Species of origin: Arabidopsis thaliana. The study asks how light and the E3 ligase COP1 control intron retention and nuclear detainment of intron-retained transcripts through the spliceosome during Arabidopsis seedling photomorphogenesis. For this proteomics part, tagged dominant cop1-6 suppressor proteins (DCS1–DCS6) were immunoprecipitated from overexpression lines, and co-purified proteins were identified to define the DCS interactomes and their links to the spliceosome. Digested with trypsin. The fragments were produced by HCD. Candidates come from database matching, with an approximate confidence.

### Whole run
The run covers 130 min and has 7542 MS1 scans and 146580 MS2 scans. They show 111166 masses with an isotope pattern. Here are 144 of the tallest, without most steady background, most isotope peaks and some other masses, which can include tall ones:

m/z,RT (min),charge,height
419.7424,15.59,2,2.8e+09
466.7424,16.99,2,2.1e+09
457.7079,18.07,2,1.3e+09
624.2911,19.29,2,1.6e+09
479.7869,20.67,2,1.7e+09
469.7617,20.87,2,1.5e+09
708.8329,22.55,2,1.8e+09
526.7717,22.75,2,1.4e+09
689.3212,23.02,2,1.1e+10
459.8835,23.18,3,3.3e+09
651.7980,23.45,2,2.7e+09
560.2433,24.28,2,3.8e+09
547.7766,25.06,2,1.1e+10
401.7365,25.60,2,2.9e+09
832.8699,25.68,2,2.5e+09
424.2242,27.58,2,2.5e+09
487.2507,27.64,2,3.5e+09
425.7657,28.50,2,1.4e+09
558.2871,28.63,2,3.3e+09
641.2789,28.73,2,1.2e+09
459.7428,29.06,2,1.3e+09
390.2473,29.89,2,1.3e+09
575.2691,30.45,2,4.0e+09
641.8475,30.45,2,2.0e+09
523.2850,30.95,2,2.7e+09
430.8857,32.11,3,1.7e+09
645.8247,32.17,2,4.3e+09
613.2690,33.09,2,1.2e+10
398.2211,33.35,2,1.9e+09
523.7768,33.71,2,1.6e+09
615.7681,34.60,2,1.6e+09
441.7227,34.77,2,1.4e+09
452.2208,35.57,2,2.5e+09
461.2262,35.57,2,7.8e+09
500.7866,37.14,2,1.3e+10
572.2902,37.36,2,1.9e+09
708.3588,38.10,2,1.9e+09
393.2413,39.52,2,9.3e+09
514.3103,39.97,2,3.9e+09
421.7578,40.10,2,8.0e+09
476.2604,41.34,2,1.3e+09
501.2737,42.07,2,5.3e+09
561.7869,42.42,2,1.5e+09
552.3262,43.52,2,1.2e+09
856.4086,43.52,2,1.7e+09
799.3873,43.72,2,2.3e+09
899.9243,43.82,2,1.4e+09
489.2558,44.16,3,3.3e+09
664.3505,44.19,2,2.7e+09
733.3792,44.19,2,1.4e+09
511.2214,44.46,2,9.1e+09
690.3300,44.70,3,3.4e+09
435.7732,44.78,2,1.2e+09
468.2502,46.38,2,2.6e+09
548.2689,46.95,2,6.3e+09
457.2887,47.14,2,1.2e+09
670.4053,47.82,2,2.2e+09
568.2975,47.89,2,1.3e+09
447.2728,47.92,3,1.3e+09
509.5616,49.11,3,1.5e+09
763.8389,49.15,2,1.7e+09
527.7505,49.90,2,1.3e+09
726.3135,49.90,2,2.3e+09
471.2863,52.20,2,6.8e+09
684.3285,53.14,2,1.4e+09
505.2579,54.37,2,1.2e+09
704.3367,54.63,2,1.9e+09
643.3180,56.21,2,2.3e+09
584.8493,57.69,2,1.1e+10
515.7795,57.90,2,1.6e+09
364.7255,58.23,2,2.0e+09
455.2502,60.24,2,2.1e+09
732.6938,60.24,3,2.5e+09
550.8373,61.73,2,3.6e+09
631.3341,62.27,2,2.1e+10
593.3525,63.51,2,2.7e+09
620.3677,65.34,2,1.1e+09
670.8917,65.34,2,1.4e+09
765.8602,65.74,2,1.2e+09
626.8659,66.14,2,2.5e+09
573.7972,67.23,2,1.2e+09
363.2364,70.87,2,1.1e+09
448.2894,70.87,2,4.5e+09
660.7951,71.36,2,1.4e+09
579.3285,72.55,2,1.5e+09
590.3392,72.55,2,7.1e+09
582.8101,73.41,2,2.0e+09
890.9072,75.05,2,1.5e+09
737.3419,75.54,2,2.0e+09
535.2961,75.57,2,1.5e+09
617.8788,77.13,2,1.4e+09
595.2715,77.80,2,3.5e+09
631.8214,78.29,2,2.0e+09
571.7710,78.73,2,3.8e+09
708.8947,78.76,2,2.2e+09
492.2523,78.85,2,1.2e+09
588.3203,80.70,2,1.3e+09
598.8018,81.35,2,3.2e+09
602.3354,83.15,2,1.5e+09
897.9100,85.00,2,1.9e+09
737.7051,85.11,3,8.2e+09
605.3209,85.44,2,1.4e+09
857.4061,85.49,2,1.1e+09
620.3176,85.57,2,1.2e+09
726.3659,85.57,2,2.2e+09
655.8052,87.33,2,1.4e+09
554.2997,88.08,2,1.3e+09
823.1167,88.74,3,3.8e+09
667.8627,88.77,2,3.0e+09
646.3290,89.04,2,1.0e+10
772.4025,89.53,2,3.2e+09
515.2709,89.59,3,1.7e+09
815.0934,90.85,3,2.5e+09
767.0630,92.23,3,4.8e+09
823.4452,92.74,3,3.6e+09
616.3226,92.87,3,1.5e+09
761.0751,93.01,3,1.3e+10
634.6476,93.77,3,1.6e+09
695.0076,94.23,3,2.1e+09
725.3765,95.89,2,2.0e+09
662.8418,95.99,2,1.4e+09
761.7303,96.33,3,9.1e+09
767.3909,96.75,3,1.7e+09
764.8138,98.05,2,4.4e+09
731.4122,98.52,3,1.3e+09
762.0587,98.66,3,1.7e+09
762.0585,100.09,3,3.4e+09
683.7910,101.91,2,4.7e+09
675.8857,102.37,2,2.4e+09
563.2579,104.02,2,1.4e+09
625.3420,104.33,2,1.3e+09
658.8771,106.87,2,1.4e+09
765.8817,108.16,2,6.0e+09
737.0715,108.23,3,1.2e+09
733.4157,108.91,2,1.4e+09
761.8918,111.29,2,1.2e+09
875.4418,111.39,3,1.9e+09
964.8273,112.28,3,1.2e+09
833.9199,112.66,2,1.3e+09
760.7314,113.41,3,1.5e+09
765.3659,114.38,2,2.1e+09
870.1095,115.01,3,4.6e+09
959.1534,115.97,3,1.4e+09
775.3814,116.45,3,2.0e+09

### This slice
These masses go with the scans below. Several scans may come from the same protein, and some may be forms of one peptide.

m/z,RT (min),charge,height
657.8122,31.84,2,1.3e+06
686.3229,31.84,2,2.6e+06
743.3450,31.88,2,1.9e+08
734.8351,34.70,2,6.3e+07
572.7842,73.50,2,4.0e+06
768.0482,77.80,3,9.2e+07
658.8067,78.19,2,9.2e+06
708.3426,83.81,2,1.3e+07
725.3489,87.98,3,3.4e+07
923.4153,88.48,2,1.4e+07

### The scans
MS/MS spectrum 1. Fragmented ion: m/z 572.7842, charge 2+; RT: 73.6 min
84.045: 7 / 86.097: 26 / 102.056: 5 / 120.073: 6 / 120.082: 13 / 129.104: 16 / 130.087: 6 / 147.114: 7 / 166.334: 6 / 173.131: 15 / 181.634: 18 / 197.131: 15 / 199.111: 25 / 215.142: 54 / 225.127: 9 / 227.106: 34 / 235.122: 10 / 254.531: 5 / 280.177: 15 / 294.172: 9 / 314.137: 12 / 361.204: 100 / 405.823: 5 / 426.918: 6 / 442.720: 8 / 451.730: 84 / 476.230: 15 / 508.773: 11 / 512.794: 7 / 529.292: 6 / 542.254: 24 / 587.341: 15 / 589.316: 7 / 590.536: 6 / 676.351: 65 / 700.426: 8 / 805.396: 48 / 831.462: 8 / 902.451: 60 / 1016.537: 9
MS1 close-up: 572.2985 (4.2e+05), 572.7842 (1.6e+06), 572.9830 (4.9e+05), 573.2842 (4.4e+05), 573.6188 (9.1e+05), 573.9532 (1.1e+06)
Identified fragments:
361.20,y(2) +WR
476.23,y(3) +D
589.32,y(4) +I
676.35,y(5) +S
805.40,y(6) +E
902.45,y(7) +P
451.73,y(7)^2+
442.72,y(7)-18^2+
225.13,b(2)-18
102.06,a(1)
215.14,a(2)
199.11,PE-28 internal
227.11,PE internal
314.14,PES internal
542.25,PESID internal
84.05,imm E-18
86.10,imm L/I
Peptide matches:
1. ELPESIDWR - confident, 99%
Protein: Cysteine proteinase RD21A (RD21A, P43297)

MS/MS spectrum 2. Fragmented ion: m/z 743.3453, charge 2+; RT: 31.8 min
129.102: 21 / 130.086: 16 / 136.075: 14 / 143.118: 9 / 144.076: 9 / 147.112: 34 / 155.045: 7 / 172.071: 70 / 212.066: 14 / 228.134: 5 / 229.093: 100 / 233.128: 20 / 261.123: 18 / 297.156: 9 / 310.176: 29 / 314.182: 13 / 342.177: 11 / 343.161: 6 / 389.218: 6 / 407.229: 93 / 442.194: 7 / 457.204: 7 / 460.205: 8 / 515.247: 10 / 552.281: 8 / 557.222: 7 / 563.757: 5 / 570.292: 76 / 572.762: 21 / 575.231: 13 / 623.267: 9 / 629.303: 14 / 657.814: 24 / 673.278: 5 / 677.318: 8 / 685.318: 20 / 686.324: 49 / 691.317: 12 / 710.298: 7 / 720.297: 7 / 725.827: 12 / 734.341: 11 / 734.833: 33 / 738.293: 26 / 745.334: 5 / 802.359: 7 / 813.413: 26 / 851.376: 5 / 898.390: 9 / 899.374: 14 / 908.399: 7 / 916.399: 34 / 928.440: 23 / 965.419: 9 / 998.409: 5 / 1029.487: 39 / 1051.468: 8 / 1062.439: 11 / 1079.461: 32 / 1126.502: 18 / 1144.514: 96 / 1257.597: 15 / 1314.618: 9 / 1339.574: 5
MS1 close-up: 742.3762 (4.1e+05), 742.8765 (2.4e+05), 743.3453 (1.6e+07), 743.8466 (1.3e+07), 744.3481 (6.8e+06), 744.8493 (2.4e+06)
Identified fragments:
147.11,y(1) +K
310.18,y(2) +Y
407.23,y(3) +P
570.29,y(4) +Y
685.32,y(5) +D
813.41,y(6) +K
928.44,y(7) +D
1029.49,y(8) +T
515.25,y(8)^2+
1144.51,y(9) +D
572.76,y(9)^2+
1257.60,y(10) +I
629.30,y(10)^2+
1314.62,y(11) +G
657.81,y(11)^2+
686.32,y(12)^2+ +G
172.07,b(2) +NG
229.09,b(3) +G
342.18,b(4) +I
457.20,b(5) +D
673.28,b(7) +TD
916.40,b(9) +KD
1079.46,b(10) +Y
1339.57,b(12) +PY
129.10,y(1)-18
130.09,y(1)-17
389.22,y(3)-18
552.28,y(4)-18
1126.50,y(9)-18
563.76,y(9)-18^2+
677.32,y(12)-18^2+
155.05,b(2)-17
212.07,b(3)-17
898.39,b(9)-18
899.37,b(9)-17
1062.44,b(10)-17
144.08,a(2)
314.18,a(4)
1051.47,a(10)
734.34,precursor-18^2+
734.83,precursor-17^2+
228.13,GGI internal
233.13,YP-28 internal
261.12,YP internal
343.16,GGID internal
460.21,DTDK internal
136.08,imm Y
Peptide matches:
1. NGGIDTDKDYPYK - confident, 99%
Protein: Cysteine proteinase RD21A (RD21A, P43297)

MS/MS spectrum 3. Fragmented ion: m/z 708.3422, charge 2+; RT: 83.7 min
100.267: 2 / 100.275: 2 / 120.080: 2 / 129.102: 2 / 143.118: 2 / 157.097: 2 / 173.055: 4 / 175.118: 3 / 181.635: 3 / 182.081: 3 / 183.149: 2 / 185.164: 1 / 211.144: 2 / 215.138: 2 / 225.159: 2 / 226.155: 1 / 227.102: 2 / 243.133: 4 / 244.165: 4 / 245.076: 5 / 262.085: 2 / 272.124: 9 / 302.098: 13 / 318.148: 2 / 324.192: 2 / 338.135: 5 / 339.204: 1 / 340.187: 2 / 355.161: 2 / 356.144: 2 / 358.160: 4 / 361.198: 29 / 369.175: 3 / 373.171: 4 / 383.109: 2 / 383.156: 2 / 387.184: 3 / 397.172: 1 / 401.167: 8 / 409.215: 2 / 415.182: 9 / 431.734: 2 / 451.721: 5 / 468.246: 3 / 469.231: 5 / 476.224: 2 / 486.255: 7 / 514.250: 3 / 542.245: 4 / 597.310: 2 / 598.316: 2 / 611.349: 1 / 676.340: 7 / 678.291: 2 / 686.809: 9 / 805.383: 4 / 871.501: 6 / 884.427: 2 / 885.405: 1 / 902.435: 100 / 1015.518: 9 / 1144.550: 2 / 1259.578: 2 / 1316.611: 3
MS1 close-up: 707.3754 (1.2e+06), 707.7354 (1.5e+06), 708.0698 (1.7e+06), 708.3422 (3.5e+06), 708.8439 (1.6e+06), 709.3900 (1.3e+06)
Against scan 1, the neutral mass is about 271.12 Da heavier. The peaks in common include that scan's y(2), y(3), y(5), y(6), y(7) and y(7)^2+.
Identified fragments:
175.12,y(1) +R
361.20,y(2) +W
476.22,y(3) +D
676.34,y(5) +SI
805.38,y(6) +E
902.44,y(7) +P
451.72,y(7)^2+
1015.52,y(8) +L
1259.58,y(10) +DE
1316.61,y(11) +G
157.10,b(2) +VG
272.12,b(3) +D
401.17,b(4) +E
514.25,b(5) +L
884.43,y(7)-18
885.41,y(7)-17
383.16,b(4)-18
129.10,a(2)
373.17,a(4)
486.26,a(5)
173.06,GD internal
183.15,LP-28 internal
211.14,LP internal
215.14,EL-28 internal
227.10,PE internal
243.13,EL internal
245.08,DE internal
302.10,GDE internal
340.19,ELP internal
358.16,DEL internal
415.18,GDEL internal
469.23,ELPE internal
542.25,PESID internal
Peptide matches:
1. VGDELPESIDWR - confident, 99%
Protein: Cysteine proteinase RD21A (RD21A, P43297)

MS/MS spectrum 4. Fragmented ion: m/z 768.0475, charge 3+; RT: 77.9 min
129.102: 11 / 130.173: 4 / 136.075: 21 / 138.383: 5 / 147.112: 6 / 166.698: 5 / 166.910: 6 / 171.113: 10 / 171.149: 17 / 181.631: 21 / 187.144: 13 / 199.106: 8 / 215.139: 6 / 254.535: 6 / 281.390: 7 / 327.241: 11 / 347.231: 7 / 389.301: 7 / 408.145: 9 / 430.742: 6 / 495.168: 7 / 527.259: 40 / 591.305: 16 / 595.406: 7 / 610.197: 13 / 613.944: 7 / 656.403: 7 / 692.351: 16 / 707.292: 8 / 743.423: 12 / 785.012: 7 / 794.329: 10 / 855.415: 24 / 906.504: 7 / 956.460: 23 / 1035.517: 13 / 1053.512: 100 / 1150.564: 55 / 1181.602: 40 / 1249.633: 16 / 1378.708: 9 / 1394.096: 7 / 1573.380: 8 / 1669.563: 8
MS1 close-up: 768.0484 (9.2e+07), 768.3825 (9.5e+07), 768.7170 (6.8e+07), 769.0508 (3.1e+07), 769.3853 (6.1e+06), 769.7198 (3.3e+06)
Identified fragments:
147.11,y(1) +K
347.23,y(3) +SL
692.35,y(6) +SEE
855.42,y(7) +Y
956.46,y(8) +T
1053.51,y(9) +P
527.26,y(9)^2+
327.24,b(3) +KVV
656.40,b(6) +TID
743.42,b(7) +S
906.50,b(8) +Y
1035.52,b(9) +E
1150.56,b(10) +D
1249.63,b(11) +V
129.10,y(1)-18
171.11,PT-28 internal
187.14,TI-28 internal
199.11,PT internal
215.14,TI internal
408.15,YED internal
707.29,PTYSEE internal
136.08,imm Y
Peptide matches:
1. KVVTIDSYEDVPTYSEESLK - confident, 99%
Protein: Cysteine proteinase RD21A (RD21A, P43297)

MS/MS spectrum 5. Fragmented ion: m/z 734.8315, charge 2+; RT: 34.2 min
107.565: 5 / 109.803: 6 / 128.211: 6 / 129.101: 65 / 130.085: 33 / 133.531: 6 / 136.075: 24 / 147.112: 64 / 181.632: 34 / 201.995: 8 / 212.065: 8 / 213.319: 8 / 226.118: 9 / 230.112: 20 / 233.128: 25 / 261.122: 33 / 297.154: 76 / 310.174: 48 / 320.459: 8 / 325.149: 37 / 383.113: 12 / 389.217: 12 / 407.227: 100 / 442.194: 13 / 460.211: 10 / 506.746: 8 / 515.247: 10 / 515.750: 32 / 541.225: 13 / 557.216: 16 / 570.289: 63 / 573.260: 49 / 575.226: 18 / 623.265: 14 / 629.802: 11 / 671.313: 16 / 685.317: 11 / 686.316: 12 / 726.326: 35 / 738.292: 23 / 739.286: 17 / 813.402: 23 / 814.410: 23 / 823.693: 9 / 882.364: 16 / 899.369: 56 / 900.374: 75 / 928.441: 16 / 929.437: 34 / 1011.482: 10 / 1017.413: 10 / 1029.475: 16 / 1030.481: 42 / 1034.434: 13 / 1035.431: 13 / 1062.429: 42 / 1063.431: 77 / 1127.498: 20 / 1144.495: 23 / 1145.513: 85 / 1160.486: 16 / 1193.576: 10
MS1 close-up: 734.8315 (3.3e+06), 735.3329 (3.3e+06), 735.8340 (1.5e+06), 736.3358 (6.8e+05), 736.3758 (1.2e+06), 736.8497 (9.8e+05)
Against scan 2, this peptide measures about 17.03 Da lighter. Recurring here: that scan's y(4), y(5), y(6), y(7), y(8), y(8)^2+, y(9) and y(12)^2+. Shifted by that mass: that scan's b(3) to 212.07, b(4) to 325.15, b(9) to 899.37, b(10) to 1062.43.
Identified fragments:
147.11,y(1) +K
310.17,y(2) +Y
407.23,y(3) +P
570.29,y(4) +Y
685.32,y(5) +D
813.40,y(6) +K
928.44,y(7) +D
1029.48,y(8) +T
515.25,y(8)^2+
1144.50,y(9) +D
686.32,y(12)^2+ +GGI
212.07,b(3) +N(-17.03)GG
325.15,b(4) +I
541.23,b(6) +DT
899.37,b(9) +DKD
1062.43,b(10) +Y
129.10,y(1)-18
130.09,y(1)-17
389.22,y(3)-18
1011.48,y(8)-18
1127.50,y(9)-17
297.15,a(4)
1034.43,a(10)
726.33,precursor-17^2+
233.13,YP-28 internal
261.12,YP internal
136.08,imm Y
814.41,y(6) isotope
1035.43,a(10) isotope
Peptide matches:
1. N(-17.03)GGIDTDKDYPYK - probable, 90%
Protein: Cysteine proteinase RD21A (RD21A, P43297)

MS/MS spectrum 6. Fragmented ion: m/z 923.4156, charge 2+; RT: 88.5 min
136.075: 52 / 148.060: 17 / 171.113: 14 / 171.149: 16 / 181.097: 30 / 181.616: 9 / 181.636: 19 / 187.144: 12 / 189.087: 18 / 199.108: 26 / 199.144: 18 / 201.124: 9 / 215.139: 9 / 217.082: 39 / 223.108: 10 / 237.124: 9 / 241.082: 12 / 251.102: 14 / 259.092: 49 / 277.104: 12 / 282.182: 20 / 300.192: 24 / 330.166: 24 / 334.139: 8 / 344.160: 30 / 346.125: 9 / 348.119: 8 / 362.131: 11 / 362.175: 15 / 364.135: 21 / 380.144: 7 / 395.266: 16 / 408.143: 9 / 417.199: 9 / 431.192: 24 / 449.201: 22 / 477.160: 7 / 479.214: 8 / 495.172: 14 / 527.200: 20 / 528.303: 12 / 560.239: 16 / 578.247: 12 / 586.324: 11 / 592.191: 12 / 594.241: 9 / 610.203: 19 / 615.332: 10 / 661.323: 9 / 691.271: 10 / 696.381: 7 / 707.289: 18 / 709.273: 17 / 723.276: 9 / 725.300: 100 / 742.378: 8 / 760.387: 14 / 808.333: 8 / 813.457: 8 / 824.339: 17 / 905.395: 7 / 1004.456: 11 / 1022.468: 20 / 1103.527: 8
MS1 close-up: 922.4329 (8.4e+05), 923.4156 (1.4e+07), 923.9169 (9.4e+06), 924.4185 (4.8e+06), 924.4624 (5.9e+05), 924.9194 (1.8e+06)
Identified fragments:
148.06,y(1) +E
277.10,y(2) +E
364.14,y(3) +S
527.20,y(4) +Y
725.30,y(6) +PT
199.14,b(2) +VV
300.19,b(3) +T
528.30,b(5) +ID
615.33,b(6) +S
1022.47,b(9) +YED
259.09,y(2)-18
346.13,y(3)-18
707.29,y(6)-18
282.18,b(3)-18
395.27,b(4)-18
760.39,b(7)-18
1004.46,b(9)-18
1103.53,b(10)-18
171.15,a(2)
171.11,PT-28 internal
181.10,PT-18 internal
187.14,TI-28 internal
189.09,SE-28 internal
199.11,PT internal
201.12,VT internal
215.14,TI internal
217.08,SE internal
223.11,SY-28 internal
251.10,SY internal
330.17,TID internal
380.14,SYE internal
408.14,YED internal
417.20,TIDS internal
449.20,PTYS internal
479.21,IDSY internal
495.17,DSYE internal
578.25,PTYSE internal
136.08,imm Y
Peptide matches:
1. VVTIDSYEDVPTYSEE - confident, 99%
Protein: Cysteine proteinase RD21A (RD21A, P43297)

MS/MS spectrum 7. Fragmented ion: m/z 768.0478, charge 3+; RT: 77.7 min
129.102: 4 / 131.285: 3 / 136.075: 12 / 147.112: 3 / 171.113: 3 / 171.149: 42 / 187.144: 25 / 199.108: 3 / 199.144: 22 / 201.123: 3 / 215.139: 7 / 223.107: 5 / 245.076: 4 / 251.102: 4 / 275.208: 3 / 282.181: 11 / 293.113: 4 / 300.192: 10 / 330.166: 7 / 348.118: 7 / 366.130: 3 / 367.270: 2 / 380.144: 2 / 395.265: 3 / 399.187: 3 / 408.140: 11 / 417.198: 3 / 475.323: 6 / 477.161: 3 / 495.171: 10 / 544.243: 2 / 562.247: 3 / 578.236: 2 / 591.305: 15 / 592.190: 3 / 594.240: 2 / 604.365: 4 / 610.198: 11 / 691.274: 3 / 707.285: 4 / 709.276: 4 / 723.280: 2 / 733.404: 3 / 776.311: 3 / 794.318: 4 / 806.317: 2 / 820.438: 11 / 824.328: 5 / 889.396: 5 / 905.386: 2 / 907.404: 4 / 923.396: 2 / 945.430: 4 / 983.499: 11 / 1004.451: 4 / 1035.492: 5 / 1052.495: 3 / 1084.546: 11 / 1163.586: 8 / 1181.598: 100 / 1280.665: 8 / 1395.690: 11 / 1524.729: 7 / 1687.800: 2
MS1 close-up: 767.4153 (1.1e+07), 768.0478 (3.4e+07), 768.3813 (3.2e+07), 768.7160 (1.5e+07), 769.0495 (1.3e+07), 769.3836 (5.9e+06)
Compared with scan 6, the neutral mass is about 456.30 Da heavier. Shared peaks include scan 6's b(2) and b(3). Moved by the same mass: scan 6's y(1) to 604.37 (y(5) here), y(2) to 733.40 (y(6) here), y(3) to 820.44 (y(7) here), y(4) to 983.50 (y(8) here), y(6) to 1181.60 (y(10) here).
Identified fragments:
147.11,y(1) +K
275.21,y(2) +K
475.32,y(4) +SL
604.37,y(5) +E
733.40,y(6) +E
820.44,y(7) +S
983.50,y(8) +Y
1084.55,y(9) +T
1181.60,y(10) +P
591.31,y(10)^2+
1280.67,y(11) +V
1395.69,y(12) +D
1524.73,y(13) +E
1687.80,y(14) +Y
945.43,y(16)^2+ +DS
1052.50,y(18)^2+ +TI
199.14,b(2) +VV
300.19,b(3) +T
129.10,y(1)-18
1163.59,y(10)-18
282.18,b(3)-18
395.27,b(4)-18
1004.45,b(9)-18
171.15,a(2)
171.11,PT-28 internal
187.14,TI-28 internal
199.11,PT internal
201.12,VT internal
215.14,TI internal
223.11,SY-28 internal
245.08,ED internal
251.10,SY internal
293.11,YE internal
330.17,TID internal
348.12,DSY-18 internal
366.13,DSY internal
380.14,SYE internal
408.14,YED internal
417.20,TIDS internal
495.17,DSYE internal
707.29,PTYSEE internal
136.08,imm Y
Peptide matches:
1. VVTIDSYEDVPTYSEESLKK - confident, 99%
Protein: Cysteine proteinase RD21A (RD21A, P43297)

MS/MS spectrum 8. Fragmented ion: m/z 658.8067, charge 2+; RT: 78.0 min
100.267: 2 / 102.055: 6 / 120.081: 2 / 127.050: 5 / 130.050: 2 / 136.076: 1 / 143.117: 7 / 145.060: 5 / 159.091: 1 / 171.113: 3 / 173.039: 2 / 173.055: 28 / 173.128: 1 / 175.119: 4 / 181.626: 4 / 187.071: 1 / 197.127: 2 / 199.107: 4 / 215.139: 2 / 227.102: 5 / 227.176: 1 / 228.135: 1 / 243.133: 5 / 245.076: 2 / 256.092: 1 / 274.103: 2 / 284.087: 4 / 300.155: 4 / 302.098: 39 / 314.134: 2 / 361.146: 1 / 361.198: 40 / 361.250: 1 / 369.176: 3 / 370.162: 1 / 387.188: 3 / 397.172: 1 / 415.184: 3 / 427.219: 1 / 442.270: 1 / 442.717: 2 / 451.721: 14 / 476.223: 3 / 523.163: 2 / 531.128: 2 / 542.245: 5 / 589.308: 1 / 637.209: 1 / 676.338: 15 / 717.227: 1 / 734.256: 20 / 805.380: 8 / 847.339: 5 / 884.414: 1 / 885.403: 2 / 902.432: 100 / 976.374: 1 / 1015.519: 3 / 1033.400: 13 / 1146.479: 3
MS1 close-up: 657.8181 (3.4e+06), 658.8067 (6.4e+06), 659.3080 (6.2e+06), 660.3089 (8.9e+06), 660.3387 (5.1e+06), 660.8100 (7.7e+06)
Relative to scan 3, this peptide measures about 99.07 Da lighter. Shared peaks include scan 3's y(1), y(2), y(3), y(5), y(6), y(7), y(7)^2+ and y(8). Shifted by that mass: that scan's b(3) to 173.06 (b(2) here), b(4) to 302.10 (b(3) here), b(5) to 415.18 (b(4) here).
Identified fragments:
175.12,y(1) +R
361.20,y(2) +W
476.22,y(3) +D
589.31,y(4) +I
676.34,y(5) +S
805.38,y(6) +E
902.43,y(7) +P
451.72,y(7)^2+
1015.52,y(8) +L
173.06,b(2) +GD
302.10,b(3) +E
415.18,b(4) +L
885.40,y(7)-17
442.72,y(7)-18^2+
284.09,b(3)-18
397.17,b(4)-18
145.06,a(2)
274.10,a(3)
387.19,a(4)
199.11,PE-28 internal
215.14,EL-28 internal
227.10,PE internal
243.13,EL internal
245.08,DE internal
314.13,PES internal
427.22,LPES internal
542.25,PESID internal
102.06,imm E
159.09,imm W
Peptide matches:
1. GDELPESIDWR - confident, 99%
Protein: Cysteine proteinase RD21A (RD21A, P43297)

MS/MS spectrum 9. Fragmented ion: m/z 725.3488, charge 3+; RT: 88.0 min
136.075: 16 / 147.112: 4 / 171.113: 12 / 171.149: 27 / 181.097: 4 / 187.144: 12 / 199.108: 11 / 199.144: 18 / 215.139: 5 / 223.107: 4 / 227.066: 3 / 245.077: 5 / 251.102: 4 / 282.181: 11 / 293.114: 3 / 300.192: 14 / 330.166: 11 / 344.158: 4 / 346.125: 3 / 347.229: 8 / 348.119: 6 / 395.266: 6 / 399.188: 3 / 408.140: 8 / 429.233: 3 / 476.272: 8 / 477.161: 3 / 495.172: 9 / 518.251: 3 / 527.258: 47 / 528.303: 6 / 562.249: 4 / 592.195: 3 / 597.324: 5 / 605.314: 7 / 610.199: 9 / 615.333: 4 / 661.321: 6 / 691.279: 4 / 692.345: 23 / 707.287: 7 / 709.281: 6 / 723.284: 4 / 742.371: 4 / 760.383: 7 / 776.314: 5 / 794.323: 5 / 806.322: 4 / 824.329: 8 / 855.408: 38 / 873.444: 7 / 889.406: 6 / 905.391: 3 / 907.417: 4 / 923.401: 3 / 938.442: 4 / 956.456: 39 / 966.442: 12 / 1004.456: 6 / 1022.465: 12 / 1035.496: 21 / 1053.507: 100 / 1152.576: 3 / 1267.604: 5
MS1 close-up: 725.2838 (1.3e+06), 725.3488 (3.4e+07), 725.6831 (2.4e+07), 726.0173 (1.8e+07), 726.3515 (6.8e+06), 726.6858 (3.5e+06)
Relative to scan 4, the neutral mass is about 128.10 Da lighter. Recurring here: scan 4's y(1), y(3), y(6), y(7), y(8), y(9) and y(9)^2+. Shifted by that mass: scan 4's b(3) to 199.14 (b(2) here), b(6) to 528.30 (b(5) here), b(7) to 615.33 (b(6) here), b(10) to 1022.47 (b(9) here).
Identified fragments:
147.11,y(1) +K
347.23,y(3) +SL
476.27,y(4) +E
605.31,y(5) +E
692.35,y(6) +S
855.41,y(7) +Y
956.46,y(8) +T
1053.51,y(9) +P
527.26,y(9)^2+
1152.58,y(10) +V
1267.60,y(11) +D
199.14,b(2) +VV
300.19,b(3) +T
528.30,b(5) +ID
615.33,b(6) +S
1022.47,b(9) +YED
938.44,y(8)-18
1035.50,y(9)-18
518.25,y(9)-18^2+
282.18,b(3)-18
395.27,b(4)-18
597.32,b(6)-18
760.38,b(7)-18
1004.46,b(9)-18
171.15,a(2)
171.11,PT-28 internal
181.10,PT-18 internal
187.14,TI-28 internal
199.11,PT internal
215.14,TI internal
223.11,SY-28 internal
227.07,ED-18 internal
245.08,ED internal
251.10,SY internal
293.11,YE internal
330.17,TID internal
346.13,SEE internal
408.14,YED internal
429.23,VTID internal
495.17,DSYE internal
707.29,PTYSEE internal
136.08,imm Y
Peptide matches:
1. VVTIDSYEDVPTYSEESLK - confident, 99%
Protein: Cysteine proteinase RD21A (RD21A, P43297)

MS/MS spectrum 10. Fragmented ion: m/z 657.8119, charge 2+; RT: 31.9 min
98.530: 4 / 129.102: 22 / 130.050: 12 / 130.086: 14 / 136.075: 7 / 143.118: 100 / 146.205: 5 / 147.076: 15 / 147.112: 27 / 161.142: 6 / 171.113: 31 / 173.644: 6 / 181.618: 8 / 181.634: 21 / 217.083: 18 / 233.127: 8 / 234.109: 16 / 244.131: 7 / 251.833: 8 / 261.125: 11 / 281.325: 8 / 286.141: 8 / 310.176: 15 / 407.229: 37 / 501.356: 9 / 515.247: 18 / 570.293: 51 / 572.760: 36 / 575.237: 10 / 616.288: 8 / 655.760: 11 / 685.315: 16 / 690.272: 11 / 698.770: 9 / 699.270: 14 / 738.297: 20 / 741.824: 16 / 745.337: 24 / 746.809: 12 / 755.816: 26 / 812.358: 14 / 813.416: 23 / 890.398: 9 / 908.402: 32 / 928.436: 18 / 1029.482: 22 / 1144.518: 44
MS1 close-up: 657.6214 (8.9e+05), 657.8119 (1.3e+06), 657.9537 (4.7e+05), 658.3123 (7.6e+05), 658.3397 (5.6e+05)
Compared with scan 2, this peptide measures about 171.07 Da lighter. The two peak together, so the shorter may have broken off the longer in the ion source. The peaks in common include scan 2's y(4), y(5), y(6), y(7), y(8), y(8)^2+, y(9) and y(9)^2+. Shifted by that mass: that scan's b(4) to 171.11 (b(2) here), b(5) to 286.14 (b(3) here), b(9) to 745.34 (b(7) here), b(10) to 908.40 (b(8) here).
Identified fragments:
147.11,y(1) +K
310.18,y(2) +Y
407.23,y(3) +P
570.29,y(4) +Y
685.32,y(5) +D
813.42,y(6) +K
928.44,y(7) +D
1029.48,y(8) +T
515.25,y(8)^2+
1144.52,y(9) +D
572.76,y(9)^2+
171.11,b(2) +GI
286.14,b(3) +D
745.34,b(7)
908.40,b(8) +Y
129.10,y(1)-18
130.09,y(1)-17
890.40,b(8)-18
143.12,a(2)
217.08,DT internal
233.13,YP-28 internal
244.13,DK internal
261.13,YP internal
136.08,imm Y
Peptide matches:
1. GIDTDKDYPYK - confident, 99%
Protein: Cysteine proteinase RD21A (RD21A, P43297)

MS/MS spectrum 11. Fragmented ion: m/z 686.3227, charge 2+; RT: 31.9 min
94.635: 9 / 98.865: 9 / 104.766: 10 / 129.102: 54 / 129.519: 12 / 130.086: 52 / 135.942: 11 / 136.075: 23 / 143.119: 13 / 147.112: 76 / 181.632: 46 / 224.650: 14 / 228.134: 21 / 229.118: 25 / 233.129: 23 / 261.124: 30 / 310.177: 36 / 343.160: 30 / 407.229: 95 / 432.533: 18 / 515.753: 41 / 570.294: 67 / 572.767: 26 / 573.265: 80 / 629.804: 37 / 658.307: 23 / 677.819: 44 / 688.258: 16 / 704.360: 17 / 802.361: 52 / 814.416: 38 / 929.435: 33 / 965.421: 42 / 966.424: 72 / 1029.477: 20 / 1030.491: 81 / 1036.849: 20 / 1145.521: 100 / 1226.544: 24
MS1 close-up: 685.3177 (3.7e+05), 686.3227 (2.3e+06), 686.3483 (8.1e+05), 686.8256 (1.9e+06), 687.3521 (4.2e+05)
Against scan 10, this peptide measures about 57.02 Da heavier. The two peak together, so the shorter may have broken off the longer in the ion source. Shared peaks include that scan's y(1), y(2), y(3), y(4), y(8) and y(9)^2+. Moved by the same mass: scan 10's b(2) to 228.13 (b(3) here), b(3) to 343.16 (b(4) here), b(7) to 802.36 (b(8) here), b(8) to 965.42 (b(9) here).
Identified fragments:
147.11,y(1) +K
310.18,y(2) +Y
407.23,y(3) +P
570.29,y(4) +Y
1029.48,y(8)
572.77,y(9)^2+ +D
228.13,b(3) +GGI
343.16,b(4) +D
802.36,b(8)
965.42,b(9) +Y
129.10,y(1)-18
130.09,y(1)-17
677.82,precursor-17^2+
229.12,ID internal
233.13,YP-28 internal
261.12,YP internal
136.08,imm Y
Peptide matches:
1. GGIDTDKDYPYK - confident, 99%
Protein: Cysteine proteinase RD21A (RD21A, P43297)

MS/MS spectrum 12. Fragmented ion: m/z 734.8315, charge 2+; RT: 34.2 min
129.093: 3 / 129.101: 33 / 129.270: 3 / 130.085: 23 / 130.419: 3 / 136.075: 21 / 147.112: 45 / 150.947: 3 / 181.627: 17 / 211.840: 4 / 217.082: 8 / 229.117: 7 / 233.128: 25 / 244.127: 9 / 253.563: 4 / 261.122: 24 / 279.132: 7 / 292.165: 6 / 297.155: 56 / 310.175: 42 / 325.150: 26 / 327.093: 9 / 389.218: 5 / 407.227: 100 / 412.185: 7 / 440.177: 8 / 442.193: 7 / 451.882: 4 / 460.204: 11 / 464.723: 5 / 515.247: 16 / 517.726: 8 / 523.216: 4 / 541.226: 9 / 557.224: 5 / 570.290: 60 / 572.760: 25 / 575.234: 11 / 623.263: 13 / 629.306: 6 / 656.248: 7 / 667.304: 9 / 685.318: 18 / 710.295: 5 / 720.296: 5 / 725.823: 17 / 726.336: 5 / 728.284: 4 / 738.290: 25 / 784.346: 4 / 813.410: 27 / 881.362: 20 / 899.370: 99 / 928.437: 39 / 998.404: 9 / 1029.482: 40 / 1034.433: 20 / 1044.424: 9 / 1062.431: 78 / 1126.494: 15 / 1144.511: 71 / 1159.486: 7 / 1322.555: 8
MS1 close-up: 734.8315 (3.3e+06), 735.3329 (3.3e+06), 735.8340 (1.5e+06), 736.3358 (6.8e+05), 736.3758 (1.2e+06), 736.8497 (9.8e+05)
The same precursor as scan 5 and at about the same time. Recurring here: scan 5's y(3), y(4), y(5), y(6), y(7), y(8), y(8)^2+ and y(9).
Identified fragments:
147.11,y(1) +K
310.18,y(2) +Y
407.23,y(3) +P
570.29,y(4) +Y
685.32,y(5) +D
813.41,y(6) +K
928.44,y(7) +D
464.72,y(7)^2+
1029.48,y(8) +T
515.25,y(8)^2+
1144.51,y(9) +D
572.76,y(9)^2+
629.31,y(10)^2+ +I
325.15,b(4)
440.18,b(5) +D
541.23,b(6) +T
656.25,b(7) +D
784.35,b(8) +K
899.37,b(9) +D
1062.43,b(10) +Y
1159.49,b(11) +P
1322.56,b(12) +Y
129.10,y(1)-18
130.09,y(1)-17
292.17,y(2)-18
389.22,y(3)-18
667.30,y(5)-18
1126.49,y(9)-18
523.22,b(6)-18
881.36,b(9)-18
1044.42,b(10)-18
297.16,a(4)
412.19,a(5)
1034.43,a(10)
725.82,precursor-18^2+
217.08,DT internal
229.12,ID internal
233.13,YP-28 internal
244.13,DK internal
261.12,YP internal
460.20,DTDK internal
136.08,imm Y
Peptide matches:
1. N(-17.03)GGIDTDKDYPYK - likely, 70%
Protein: Cysteine proteinase RD21A (RD21A, P43297), if the peptide is right

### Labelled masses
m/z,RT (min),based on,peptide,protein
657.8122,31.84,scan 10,GIDTDKDYPYK,RD21A
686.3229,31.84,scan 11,GGIDTDKDYPYK,RD21A
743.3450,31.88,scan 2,NGGIDTDKDYPYK,RD21A
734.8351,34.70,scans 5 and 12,N(-17.03)GGIDTDKDYPYK,RD21A
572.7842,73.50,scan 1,ELPESIDWR,RD21A
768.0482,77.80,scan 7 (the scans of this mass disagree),VVTIDSYEDVPTYSEESLKK,RD21A
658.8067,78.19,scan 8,GDELPESIDWR,RD21A
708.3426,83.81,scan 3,VGDELPESIDWR,RD21A
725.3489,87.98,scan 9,VVTIDSYEDVPTYSEESLK,RD21A
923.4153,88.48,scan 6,VVTIDSYEDVPTYSEE,RD21A

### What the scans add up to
- Scans 1, 2, 3, 4, 5, 6, 7, 8, 9, 10 and 11: 10 peptides of Cysteine proteinase RD21A (RD21A, P43297). These scans cover residues 133-144, 215-227 and 241-261 of its 462 residues. Scan 12 may belong here too.